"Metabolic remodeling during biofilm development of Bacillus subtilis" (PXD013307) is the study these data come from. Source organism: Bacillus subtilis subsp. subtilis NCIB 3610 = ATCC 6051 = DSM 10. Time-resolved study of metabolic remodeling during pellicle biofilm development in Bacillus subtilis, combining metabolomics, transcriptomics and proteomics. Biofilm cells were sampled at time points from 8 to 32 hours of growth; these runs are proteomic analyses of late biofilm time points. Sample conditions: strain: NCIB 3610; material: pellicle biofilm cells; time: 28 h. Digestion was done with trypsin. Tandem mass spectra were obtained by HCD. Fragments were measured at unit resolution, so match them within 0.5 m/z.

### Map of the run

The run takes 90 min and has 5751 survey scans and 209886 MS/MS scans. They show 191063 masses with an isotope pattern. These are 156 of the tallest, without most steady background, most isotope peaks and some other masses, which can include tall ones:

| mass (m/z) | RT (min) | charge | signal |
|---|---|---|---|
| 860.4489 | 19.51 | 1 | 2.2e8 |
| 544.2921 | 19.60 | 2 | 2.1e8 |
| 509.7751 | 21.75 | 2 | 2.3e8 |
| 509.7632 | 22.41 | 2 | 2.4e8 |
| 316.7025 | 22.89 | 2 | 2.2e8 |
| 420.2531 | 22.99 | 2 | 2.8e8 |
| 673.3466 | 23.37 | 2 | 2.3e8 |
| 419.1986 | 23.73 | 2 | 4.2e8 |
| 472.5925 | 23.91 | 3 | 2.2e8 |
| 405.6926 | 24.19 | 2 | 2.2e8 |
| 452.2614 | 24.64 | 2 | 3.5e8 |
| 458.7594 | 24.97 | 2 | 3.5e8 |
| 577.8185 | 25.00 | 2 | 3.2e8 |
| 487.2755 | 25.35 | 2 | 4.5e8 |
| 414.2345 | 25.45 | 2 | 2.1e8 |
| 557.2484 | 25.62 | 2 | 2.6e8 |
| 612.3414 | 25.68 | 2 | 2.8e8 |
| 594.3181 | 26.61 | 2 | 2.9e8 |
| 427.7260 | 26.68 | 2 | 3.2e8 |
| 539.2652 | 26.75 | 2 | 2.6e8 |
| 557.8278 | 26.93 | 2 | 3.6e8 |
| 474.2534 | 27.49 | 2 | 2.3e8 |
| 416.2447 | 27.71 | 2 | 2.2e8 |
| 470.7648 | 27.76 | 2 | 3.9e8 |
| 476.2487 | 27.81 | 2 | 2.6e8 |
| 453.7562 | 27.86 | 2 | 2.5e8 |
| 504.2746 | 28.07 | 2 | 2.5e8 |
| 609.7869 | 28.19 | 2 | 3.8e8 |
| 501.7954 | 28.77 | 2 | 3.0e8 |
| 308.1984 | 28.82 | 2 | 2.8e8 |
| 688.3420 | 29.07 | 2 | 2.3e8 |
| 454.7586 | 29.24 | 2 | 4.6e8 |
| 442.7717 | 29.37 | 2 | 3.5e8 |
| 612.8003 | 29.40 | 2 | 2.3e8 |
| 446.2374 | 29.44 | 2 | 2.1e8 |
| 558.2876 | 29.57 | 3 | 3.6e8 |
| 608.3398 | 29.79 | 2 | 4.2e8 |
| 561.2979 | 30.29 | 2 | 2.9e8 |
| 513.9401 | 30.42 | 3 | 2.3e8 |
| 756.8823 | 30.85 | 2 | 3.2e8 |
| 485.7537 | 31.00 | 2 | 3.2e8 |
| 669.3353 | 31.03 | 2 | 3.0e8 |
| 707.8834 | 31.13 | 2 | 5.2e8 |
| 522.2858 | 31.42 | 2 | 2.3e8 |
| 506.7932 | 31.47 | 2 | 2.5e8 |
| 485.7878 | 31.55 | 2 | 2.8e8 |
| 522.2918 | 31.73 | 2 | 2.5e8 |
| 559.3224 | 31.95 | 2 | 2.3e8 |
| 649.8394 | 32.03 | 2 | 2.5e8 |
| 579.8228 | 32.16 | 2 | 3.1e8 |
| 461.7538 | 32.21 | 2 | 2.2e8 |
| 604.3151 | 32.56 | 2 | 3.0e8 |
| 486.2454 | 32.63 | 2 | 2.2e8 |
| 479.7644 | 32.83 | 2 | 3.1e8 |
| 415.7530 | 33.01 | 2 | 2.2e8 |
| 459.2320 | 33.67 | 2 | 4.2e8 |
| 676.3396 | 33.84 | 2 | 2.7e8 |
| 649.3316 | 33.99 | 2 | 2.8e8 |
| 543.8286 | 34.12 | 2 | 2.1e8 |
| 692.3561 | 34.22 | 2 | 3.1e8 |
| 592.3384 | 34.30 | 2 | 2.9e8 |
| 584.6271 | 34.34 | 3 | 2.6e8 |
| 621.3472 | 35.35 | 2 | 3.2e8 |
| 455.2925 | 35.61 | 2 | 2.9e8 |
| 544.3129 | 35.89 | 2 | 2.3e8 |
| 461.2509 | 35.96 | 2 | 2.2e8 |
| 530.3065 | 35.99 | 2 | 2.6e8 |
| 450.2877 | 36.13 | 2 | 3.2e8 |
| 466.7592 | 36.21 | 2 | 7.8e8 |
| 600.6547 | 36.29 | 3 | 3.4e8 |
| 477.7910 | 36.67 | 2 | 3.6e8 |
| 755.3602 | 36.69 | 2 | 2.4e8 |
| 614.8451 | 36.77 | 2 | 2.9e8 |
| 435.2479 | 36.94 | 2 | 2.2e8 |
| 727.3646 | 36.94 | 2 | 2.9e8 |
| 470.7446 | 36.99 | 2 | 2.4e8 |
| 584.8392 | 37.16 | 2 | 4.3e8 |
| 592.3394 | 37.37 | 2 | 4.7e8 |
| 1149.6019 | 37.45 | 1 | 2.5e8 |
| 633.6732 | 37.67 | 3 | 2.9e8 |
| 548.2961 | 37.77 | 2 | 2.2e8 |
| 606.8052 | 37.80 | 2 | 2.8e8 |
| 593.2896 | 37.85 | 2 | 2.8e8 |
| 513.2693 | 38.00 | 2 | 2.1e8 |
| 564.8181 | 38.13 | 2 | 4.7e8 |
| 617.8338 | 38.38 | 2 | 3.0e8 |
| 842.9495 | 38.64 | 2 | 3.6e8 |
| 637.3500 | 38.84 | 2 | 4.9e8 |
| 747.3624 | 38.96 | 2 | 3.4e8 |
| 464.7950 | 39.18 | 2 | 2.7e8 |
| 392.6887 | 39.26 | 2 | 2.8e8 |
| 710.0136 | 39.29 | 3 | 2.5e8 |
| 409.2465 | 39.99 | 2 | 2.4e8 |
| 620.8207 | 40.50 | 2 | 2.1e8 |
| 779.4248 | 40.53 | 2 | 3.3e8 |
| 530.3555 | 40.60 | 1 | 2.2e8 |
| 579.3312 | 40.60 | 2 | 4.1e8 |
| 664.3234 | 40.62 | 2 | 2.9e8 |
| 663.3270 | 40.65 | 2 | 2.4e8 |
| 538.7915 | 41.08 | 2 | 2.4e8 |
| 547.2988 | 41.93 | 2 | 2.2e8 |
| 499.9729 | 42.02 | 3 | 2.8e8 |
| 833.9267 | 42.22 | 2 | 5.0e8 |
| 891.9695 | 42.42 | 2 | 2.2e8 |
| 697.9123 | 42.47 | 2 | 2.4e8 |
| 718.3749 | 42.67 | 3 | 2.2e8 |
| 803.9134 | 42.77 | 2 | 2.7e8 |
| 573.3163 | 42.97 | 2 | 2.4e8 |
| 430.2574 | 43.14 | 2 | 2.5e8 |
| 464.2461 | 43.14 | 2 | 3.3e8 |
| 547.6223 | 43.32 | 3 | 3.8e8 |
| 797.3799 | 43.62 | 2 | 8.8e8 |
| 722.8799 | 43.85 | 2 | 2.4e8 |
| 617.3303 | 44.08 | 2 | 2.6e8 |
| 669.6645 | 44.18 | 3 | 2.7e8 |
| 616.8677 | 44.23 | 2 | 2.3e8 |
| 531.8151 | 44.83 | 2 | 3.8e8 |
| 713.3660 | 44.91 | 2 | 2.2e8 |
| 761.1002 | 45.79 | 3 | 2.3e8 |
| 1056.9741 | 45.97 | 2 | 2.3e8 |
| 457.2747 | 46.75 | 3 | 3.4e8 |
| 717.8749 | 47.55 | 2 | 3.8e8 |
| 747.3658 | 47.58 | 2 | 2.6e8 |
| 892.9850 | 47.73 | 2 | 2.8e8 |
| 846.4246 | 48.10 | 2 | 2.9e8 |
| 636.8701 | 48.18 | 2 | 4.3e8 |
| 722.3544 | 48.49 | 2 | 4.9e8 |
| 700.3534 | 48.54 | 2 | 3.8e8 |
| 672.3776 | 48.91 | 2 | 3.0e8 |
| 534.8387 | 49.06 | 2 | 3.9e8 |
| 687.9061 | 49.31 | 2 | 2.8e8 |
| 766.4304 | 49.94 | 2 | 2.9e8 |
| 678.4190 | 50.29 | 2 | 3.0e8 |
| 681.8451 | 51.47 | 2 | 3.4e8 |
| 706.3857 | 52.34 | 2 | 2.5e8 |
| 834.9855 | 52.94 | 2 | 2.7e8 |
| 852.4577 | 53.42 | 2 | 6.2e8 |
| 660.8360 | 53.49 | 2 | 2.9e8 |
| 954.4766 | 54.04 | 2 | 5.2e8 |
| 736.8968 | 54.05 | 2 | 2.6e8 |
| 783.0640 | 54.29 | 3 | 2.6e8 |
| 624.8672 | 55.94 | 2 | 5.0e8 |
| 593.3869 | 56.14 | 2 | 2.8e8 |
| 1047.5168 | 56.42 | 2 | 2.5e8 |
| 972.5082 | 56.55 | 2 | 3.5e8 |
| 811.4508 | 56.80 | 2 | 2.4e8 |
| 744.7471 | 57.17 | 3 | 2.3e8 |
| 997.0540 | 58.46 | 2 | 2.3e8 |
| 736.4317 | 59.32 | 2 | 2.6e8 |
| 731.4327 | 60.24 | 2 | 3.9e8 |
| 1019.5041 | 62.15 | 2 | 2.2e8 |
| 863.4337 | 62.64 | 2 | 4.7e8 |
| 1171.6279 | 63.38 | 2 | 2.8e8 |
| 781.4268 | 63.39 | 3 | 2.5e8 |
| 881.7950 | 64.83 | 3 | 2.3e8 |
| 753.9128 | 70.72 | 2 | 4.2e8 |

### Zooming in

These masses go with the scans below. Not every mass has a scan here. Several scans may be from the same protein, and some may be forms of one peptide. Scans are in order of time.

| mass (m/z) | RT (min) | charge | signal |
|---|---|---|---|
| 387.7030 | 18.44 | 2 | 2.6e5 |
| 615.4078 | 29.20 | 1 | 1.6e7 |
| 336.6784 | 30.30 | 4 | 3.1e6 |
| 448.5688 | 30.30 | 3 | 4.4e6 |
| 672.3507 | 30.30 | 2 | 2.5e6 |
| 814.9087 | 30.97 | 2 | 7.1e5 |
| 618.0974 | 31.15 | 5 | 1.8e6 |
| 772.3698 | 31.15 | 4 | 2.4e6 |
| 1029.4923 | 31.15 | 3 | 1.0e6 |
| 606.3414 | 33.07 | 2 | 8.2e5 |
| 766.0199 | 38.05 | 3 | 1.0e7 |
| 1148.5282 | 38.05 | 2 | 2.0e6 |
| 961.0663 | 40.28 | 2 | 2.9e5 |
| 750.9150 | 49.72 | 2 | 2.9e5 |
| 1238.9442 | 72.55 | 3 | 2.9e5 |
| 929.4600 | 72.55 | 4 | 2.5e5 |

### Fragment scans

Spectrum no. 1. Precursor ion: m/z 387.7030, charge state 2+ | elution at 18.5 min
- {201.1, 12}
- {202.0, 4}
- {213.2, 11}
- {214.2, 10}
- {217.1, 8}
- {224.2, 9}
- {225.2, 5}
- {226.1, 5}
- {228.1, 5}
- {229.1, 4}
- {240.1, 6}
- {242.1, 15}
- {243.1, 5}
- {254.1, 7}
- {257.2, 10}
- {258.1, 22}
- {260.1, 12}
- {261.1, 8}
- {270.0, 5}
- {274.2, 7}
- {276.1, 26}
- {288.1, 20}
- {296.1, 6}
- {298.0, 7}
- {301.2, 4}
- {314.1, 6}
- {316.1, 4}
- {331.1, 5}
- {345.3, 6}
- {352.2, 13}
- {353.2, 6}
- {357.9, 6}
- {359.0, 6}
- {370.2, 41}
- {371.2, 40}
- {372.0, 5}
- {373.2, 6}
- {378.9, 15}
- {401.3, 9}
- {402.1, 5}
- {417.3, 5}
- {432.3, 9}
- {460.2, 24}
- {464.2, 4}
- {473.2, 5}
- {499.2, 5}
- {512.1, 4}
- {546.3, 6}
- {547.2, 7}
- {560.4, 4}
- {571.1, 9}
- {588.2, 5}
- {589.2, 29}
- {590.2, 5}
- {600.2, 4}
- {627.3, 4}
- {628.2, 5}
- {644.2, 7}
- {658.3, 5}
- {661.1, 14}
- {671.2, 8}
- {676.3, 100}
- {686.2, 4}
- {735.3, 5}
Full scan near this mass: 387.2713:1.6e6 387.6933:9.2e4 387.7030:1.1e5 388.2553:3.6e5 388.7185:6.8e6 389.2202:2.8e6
Matched peaks:
mz,ion
201.1,b2
258.1,y2-H2O
260.1,a3
276.1,y2
288.1,b3
373.2,y3
378.9,p-H2O++
499.2,b5
628.2,b6
661.1,y6
Putative peptide: ISSNPEK
Confidence: 0.85

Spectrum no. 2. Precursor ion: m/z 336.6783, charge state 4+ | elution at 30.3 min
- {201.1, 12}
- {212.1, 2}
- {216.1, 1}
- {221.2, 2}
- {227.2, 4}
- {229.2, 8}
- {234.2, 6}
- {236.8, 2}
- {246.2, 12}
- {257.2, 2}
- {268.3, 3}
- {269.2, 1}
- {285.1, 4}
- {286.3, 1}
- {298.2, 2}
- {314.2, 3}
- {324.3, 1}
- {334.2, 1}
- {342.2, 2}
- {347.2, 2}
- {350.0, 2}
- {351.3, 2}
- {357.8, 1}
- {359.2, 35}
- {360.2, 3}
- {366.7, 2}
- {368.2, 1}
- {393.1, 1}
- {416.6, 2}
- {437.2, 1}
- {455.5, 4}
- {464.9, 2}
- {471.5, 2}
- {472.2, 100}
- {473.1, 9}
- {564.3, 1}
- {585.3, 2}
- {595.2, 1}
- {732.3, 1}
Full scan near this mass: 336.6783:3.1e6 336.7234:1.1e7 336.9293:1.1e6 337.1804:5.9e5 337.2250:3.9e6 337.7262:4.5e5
Matched peaks:
mz,ion
234.2,y2
257.2,b4++
347.2,y3
Putative peptide: MFHPVHTFISK
Confidence: 0.90

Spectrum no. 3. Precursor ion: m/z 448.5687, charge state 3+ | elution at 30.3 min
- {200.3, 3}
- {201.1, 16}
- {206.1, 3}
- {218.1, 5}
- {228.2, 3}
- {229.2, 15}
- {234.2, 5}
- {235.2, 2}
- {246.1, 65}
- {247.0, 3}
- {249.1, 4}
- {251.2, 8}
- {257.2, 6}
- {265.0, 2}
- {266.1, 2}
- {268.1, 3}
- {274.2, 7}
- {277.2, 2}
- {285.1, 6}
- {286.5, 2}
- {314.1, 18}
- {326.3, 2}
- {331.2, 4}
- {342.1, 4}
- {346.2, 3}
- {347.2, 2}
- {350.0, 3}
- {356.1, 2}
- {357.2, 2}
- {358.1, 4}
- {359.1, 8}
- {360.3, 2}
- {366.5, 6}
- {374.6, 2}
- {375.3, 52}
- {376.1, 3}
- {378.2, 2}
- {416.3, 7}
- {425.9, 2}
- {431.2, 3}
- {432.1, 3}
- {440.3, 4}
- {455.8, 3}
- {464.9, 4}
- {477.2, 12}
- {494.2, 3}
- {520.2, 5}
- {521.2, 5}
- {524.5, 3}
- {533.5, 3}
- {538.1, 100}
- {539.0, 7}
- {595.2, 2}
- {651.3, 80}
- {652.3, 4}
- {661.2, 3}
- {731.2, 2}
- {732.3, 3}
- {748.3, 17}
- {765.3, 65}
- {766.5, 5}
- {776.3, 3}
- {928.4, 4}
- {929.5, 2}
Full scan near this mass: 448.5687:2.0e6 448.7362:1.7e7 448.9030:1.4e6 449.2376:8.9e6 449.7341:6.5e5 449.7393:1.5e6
Matched peaks:
mz,ion
234.2,y2
251.2,a2
375.3,b6++
464.9,y8++
477.2,y4-NH3
494.2,y4
533.5,y9++
928.4,y8
929.5,y8 M+1
Putative peptide: MFHPVHTFISK
Confidence: 0.99

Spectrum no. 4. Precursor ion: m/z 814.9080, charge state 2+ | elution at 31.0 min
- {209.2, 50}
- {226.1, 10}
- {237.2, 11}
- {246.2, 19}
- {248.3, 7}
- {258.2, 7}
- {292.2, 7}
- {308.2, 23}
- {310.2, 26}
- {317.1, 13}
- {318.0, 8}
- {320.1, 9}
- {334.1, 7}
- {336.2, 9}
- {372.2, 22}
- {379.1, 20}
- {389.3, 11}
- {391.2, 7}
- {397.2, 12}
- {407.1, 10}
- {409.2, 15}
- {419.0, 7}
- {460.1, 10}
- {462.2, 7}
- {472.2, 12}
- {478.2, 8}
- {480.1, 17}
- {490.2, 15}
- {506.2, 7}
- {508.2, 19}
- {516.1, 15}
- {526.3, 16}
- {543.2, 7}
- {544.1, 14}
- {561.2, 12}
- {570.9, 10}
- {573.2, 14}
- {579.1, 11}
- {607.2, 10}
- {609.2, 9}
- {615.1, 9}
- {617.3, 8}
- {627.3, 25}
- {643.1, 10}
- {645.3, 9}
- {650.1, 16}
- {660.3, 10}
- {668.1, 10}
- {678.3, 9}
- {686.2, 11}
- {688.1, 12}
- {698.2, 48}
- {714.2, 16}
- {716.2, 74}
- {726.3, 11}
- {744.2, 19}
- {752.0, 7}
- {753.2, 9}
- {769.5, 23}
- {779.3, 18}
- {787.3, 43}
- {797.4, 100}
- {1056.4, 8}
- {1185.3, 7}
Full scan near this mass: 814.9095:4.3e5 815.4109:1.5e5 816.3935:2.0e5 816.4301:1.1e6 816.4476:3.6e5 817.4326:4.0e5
Matched peaks:
mz,ion
246.2,b2
258.2,y2-NH3
317.1,b3
372.2,y3
573.2,y5
617.3,a6
627.3,b6-H2O
645.3,b6
686.2,y6
787.3,a8
797.4,b8-H2O or y7-NH3
1056.4,b10
Putative peptide: MNAQEAGLQLSNPQK
Confidence: 0.90

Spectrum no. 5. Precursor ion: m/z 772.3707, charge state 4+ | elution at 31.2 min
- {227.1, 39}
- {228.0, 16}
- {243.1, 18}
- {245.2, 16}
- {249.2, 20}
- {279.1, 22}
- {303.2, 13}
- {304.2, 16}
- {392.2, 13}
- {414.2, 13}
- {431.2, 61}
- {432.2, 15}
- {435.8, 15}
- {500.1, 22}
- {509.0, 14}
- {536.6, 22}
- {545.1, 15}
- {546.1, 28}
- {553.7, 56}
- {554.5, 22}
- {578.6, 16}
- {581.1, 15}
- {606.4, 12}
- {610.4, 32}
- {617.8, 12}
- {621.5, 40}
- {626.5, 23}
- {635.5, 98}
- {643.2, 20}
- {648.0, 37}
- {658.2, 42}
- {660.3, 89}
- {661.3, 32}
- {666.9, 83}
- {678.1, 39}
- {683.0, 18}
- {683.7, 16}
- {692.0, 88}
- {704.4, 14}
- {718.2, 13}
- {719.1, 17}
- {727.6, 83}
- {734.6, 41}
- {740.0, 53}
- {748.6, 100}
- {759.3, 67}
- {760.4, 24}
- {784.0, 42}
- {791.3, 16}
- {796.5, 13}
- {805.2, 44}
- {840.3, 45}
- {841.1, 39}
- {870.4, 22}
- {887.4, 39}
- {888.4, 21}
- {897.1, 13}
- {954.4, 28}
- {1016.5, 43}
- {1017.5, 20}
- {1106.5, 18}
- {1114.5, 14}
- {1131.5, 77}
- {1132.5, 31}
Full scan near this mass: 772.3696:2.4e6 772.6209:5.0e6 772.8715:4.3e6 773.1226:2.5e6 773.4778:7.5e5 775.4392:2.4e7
Matched peaks:
mz,ion
227.1,b2
303.2,y2
414.2,y3-NH3
431.2,y3
432.2,y3 M+1
509.0,y8++
546.1,y4
643.2,y16+++ or y5-NH3
648.0,y10++
660.3,y5
661.3,y5 M+1
666.9,b12++
704.4,y11++
748.6,b13++
759.3,y6
760.4,y6 M+1
796.5,y13++
805.2,b14++
840.3,b15++
870.4,y7-NH3
887.4,y7
888.4,y7 M+1
897.1,b16++
1016.5,y8
1017.5,y8 M+1
1114.5,y9-NH3
1131.5,y9
1132.5,y9 M+1
Putative peptide: IINQSNHHSEGDYIALYDEQVNDQKR
Confidence: 0.99

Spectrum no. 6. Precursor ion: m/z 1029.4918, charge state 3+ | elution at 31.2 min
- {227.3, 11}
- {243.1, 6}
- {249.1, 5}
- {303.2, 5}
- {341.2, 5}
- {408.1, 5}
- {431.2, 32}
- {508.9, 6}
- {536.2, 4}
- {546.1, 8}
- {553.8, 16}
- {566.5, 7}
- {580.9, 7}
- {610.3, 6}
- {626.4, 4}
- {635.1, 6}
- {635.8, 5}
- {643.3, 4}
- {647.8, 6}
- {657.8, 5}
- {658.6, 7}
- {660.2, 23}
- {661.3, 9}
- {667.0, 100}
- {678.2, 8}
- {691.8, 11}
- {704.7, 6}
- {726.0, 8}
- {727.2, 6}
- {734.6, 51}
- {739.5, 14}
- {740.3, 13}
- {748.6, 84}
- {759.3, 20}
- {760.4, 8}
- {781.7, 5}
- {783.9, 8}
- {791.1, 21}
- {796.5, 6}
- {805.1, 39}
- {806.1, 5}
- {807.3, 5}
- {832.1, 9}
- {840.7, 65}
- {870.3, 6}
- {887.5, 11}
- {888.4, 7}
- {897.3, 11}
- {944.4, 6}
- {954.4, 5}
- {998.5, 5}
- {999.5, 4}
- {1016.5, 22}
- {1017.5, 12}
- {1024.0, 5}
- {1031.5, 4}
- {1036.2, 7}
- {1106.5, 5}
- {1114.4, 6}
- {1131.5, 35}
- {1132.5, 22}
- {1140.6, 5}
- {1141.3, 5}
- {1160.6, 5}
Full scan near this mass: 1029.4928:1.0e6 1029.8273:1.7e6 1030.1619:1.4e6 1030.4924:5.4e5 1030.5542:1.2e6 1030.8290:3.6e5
Same neutral mass as scan 5, in a different charge state and at about the same time. The peaks in common include that scan's y3, y4, y5, y6, y7, y8, y9 and y10++.
Matched peaks:
mz,ion
227.3,b2
303.2,y2
341.2,b3
431.2,y3
546.1,y4
580.9,b10++
647.8,y10++
660.2,y5
661.3,y5 M+1
667.0,b12++
739.5,b13-H2O++
748.6,b13++
759.3,y6
760.4,y6 M+1
805.1,b14++
807.3,b7
840.7,b15++
887.5,y7
888.4,y7 M+1
897.3,b16++
944.4,b8
998.5,y8-H2O
1016.5,y8
1017.5,y8 M+1
1031.5,b9
1036.2,b18++
1114.4,y9-NH3
1131.5,y9
1132.5,y9 M+1
1140.6,y19++
1160.6,b10
Putative peptide: IINQSNHHSEGDYIALYDEQVNDQKR
Confidence: 0.99

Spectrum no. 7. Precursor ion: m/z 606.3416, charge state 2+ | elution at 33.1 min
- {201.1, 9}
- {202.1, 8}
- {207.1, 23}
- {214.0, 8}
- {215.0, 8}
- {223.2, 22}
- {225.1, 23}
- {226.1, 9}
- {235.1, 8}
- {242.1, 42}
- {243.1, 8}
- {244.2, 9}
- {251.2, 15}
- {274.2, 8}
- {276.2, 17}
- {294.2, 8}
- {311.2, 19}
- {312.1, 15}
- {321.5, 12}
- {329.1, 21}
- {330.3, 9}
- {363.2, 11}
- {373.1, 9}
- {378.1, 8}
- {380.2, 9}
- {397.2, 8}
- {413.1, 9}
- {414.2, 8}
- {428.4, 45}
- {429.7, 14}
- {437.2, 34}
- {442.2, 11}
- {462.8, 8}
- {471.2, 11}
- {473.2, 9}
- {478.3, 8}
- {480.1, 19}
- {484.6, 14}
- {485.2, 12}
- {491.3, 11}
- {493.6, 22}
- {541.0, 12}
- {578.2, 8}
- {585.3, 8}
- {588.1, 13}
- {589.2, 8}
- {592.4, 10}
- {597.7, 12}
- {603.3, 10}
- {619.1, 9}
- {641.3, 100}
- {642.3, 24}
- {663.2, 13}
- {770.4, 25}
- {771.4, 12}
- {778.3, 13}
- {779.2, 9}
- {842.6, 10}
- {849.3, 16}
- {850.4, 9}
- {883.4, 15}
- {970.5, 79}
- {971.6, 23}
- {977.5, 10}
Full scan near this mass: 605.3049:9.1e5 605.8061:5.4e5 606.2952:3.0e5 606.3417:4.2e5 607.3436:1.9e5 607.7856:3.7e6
Matched peaks:
mz,ion
214.0,a2
225.1,b2-NH3
242.1,b2
329.1,b3
442.2,b4
473.2,y5
641.3,y7
642.3,y7 M+1
770.4,y8
771.4,y8 M+1
778.3,b8-H2O
883.4,y9
970.5,y10
971.6,y10 M+1
Putative peptide: LQSLEPAGIGAR
Confidence: 0.90

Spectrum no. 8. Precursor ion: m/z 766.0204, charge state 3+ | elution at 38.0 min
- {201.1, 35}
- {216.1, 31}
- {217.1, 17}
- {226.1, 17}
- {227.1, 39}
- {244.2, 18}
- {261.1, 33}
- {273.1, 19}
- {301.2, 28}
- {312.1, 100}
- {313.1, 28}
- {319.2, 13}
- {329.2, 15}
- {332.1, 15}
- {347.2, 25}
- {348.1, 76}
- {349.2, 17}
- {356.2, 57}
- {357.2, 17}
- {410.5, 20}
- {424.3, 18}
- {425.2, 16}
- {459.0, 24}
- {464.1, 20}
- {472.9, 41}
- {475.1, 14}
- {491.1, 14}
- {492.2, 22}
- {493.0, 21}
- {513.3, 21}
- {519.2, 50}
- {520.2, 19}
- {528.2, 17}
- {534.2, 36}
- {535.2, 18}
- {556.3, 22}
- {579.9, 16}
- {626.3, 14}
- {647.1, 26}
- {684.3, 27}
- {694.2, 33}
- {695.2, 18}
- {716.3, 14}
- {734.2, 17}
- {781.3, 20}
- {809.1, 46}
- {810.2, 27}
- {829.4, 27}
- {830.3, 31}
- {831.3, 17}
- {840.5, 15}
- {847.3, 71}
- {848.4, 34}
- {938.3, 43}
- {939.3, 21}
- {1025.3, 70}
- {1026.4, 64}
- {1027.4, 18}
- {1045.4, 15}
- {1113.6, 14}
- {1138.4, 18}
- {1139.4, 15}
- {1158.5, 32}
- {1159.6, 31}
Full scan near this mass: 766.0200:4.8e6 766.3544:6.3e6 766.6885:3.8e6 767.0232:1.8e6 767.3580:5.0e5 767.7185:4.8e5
Matched peaks:
mz,ion
201.1,b2
261.1,y2
301.2,a3
312.1,b3-NH3
329.2,b3
348.1,y3
424.3,b7++
472.9,b8++
513.3,y8++ or b9-H2O++
534.2,y4
579.9,b10++
684.3,b6
694.2,y5
695.2,y5 M+1
809.1,y6
810.2,y6 M+1
829.4,b7-H2O
830.3,b7-NH3
831.3,b7-NH3 M+1
847.3,b7
848.4,b7 M+1
938.3,y7
939.3,y7 M+1
1025.3,y8
1138.4,y9
1139.4,y9 M+1
1158.5,b10
Putative peptide: ISKPEEYPVDLSEDC(cam)WSNK
Confidence: 0.99

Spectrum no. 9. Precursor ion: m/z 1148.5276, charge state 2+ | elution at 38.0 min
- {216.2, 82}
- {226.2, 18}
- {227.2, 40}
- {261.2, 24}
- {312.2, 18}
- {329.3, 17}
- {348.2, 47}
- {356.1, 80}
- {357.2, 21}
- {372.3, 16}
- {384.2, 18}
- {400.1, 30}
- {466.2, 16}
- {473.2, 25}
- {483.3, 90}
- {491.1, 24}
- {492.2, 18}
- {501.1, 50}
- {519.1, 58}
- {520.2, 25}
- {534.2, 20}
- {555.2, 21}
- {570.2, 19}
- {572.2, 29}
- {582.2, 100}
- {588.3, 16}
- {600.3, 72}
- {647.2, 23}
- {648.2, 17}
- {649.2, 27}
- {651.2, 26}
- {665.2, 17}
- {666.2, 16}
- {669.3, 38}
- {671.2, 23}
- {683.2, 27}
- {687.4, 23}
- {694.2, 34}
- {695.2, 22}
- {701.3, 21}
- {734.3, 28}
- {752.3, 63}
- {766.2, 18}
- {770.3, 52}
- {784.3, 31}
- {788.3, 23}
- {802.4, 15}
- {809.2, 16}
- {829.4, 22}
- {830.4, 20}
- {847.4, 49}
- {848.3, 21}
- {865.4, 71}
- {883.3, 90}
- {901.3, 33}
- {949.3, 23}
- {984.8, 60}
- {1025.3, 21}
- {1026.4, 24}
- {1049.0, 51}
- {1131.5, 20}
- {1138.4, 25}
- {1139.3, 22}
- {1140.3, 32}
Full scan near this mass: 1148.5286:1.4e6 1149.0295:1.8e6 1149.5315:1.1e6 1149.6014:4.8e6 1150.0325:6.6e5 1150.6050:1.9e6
The same neutral mass as scan 8, at another charge and at about the same time. The peaks in common include that scan's b7, y2, y3, y4, y5, y6, y8 and y9.
Matched peaks:
mz,ion
261.2,y2
312.2,b3-NH3
329.3,b3
348.2,y3
534.2,y4
555.2,b5
694.2,y5
809.2,y6
829.4,b7-H2O
847.4,b7
848.3,b7 M+1
984.8,y16++
1025.3,y8
1138.4,y9
1139.3,y9 M+1
Putative peptide: ISKPEEYPVDLSEDC(cam)WSNK
Confidence: 0.99

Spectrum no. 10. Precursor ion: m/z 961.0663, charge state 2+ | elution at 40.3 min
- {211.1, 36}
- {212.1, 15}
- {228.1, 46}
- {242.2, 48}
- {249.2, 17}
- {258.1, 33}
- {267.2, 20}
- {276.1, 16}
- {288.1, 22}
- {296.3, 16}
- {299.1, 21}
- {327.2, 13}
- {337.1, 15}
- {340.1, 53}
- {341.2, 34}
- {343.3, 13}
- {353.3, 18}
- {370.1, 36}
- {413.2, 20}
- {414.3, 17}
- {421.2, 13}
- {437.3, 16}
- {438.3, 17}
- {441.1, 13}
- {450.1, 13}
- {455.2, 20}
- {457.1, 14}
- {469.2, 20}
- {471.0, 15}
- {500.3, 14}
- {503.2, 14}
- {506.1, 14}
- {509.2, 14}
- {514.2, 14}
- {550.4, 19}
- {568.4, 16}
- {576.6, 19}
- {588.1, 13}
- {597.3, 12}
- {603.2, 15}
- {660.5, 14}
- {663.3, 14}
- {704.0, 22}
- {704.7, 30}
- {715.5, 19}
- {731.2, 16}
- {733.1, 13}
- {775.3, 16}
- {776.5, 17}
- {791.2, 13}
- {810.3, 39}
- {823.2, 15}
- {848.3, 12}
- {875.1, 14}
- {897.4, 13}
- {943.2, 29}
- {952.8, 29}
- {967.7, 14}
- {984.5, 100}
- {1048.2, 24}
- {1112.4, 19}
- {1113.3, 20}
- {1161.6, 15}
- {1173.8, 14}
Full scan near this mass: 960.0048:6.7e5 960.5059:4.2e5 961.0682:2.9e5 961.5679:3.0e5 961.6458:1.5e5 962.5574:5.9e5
Matched peaks:
mz,ion
242.2,b2
288.1,y2
370.1,b3
441.1,a4
469.2,b4
597.3,b5
776.5,y13++
984.5,y8
Putative peptide: LQQVQVLKPQLTQELR
Confidence: 0.90

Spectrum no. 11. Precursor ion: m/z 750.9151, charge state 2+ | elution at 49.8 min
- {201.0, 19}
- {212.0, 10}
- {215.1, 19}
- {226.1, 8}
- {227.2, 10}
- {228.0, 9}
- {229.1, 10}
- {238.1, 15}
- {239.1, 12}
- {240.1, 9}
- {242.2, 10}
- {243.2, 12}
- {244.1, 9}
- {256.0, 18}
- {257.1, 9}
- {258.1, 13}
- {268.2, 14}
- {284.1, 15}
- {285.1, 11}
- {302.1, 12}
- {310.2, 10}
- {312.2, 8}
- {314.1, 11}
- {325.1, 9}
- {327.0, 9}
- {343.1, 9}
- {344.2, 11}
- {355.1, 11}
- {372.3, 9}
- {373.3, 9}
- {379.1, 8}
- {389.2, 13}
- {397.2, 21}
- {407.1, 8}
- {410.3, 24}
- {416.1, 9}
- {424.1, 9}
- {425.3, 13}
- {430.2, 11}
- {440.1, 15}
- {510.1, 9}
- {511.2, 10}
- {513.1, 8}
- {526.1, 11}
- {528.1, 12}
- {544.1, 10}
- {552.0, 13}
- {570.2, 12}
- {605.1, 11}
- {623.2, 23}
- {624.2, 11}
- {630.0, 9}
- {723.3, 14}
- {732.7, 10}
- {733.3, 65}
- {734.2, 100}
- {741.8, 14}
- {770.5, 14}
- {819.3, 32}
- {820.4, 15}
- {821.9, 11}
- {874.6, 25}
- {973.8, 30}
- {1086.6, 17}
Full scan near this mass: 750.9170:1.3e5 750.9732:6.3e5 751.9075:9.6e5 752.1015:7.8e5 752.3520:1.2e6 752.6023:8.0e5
Matched peaks:
mz,ion
201.0,b2
312.2,b3-NH3
416.1,y3
430.2,a4
440.1,b4-H2O
544.1,y4
741.8,p-H2O++
770.5,y6
Putative peptide: SLQEC(cam)ILLQLQR
Confidence: 0.90

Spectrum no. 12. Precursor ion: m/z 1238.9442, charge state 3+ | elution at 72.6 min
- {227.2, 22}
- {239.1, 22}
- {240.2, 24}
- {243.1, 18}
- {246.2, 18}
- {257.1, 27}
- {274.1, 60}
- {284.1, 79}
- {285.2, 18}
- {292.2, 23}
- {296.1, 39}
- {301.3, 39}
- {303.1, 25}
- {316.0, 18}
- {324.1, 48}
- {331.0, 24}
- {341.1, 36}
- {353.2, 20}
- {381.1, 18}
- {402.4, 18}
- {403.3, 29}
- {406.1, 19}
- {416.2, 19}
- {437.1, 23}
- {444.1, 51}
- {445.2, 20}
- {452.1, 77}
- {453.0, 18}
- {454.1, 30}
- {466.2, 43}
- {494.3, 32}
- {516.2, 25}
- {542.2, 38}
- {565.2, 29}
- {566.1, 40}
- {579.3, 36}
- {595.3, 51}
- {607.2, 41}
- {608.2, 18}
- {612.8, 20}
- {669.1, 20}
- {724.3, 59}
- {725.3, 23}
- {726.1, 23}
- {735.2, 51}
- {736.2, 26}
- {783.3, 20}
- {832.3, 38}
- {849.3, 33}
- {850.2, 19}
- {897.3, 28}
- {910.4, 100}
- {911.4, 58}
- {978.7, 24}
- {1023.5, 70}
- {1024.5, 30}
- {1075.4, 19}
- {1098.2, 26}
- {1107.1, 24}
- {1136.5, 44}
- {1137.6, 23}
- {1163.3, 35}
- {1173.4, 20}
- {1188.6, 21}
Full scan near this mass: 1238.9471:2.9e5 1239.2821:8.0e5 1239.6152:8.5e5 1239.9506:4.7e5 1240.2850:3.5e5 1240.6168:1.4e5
Matched peaks:
mz,ion
284.1,b3
303.1,y2
416.2,a4
444.1,b4
445.2,b4 M+1
466.2,y3
595.3,y4
607.2,b5
608.2,b5 M+1
724.3,y5
725.3,y5 M+1
735.2,b6
736.2,b6 M+1
832.3,b7-NH3
849.3,b7
850.2,b7 M+1
910.4,y6
911.4,y6 M+1
978.7,y15++
1023.5,y7
1024.5,y7 M+1
1075.4,b9
1136.5,y8
1137.6,y8 M+1
1163.3,y18++
1188.6,b10
Putative peptide: GILC(cam)YQNPEISDIQQYVQDNLSLLWEEYKR
Confidence: 0.99

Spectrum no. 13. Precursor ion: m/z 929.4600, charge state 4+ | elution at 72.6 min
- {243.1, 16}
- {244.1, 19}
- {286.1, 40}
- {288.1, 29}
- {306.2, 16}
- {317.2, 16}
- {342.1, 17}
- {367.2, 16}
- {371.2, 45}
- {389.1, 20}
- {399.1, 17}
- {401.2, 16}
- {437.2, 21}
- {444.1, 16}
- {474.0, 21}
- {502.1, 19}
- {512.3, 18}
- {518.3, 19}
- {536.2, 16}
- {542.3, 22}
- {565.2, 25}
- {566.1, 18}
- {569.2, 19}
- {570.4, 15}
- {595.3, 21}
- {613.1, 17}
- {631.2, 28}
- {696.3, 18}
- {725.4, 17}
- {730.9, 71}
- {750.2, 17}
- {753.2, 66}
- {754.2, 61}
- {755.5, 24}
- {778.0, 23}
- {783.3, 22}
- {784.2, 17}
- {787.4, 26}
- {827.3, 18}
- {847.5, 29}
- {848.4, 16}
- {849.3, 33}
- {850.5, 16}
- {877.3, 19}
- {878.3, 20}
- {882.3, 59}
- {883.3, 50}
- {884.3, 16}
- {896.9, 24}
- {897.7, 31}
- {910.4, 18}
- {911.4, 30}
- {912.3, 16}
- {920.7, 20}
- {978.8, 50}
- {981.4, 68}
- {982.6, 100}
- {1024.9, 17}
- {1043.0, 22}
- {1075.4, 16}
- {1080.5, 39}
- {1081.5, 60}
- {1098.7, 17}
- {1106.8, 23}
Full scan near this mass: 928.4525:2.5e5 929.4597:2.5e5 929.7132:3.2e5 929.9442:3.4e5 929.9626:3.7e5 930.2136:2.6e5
Same neutral mass as scan 12, at another charge and at about the same time. The peaks in common include scan 12's b4, b7, y4, y6 and y15++.
Matched peaks:
mz,ion
444.1,b4
595.3,y4
847.5,y13++
849.3,b7
910.4,y6
978.8,y15++
1043.0,y16++
1075.4,b9 or b18++
1106.8,y17++
Putative peptide: GILC(cam)YQNPEISDIQQYVQDNLSLLWEEYKR
Confidence: 0.90

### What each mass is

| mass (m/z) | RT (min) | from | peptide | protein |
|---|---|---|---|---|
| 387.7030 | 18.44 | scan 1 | ISSNPEK | pncB |
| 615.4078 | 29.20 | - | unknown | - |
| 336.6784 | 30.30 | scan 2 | MFHPVHTFISK | pncB |
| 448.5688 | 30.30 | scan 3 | MFHPVHTFISK | pncB |
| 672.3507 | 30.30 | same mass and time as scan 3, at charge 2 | MFHPVHTFISK | pncB |
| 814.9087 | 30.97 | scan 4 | MNAQEAGLQLSNPQK | sigL |
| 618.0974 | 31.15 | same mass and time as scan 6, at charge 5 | IINQSNHHSEGDYIALYDEQVNDQKR | pncB |
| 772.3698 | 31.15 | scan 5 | IINQSNHHSEGDYIALYDEQVNDQKR | pncB |
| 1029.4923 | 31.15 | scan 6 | IINQSNHHSEGDYIALYDEQVNDQKR | pncB |
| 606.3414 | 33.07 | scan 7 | LQSLEPAGIGAR | sigL |
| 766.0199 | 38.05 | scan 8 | ISKPEEYPVDLSEDC(cam)WSNK | pncB |
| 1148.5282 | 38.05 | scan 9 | ISKPEEYPVDLSEDC(cam)WSNK | pncB |
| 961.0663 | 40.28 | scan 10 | LQQVQVLKPQLTQELR | sigL |
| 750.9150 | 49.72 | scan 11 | SLQEC(cam)ILLQLQR | sigL |
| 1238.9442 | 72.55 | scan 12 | GILC(cam)YQNPEISDIQQYVQDNLSLLWEEYKR | pncB |
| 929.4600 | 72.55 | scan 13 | GILC(cam)YQNPEISDIQQYVQDNLSLLWEEYKR | pncB |

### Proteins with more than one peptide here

- Scans 1, 2, 3, 5, 6, 8, 9, 12 and 13: 5 peptides of Nicotinate phosphoribosyltransferase (pncB, O32090). These scans cover residues 350-356, 368-393, 396-406 and 424-472 of its 490 residues.
- Scans 4, 7, 10 and 11: 4 peptides of RNA polymerase sigma-54 factor (sigL, P24219). These scans cover residues 5-20, 67-81 and 142-165 of its 436 residues.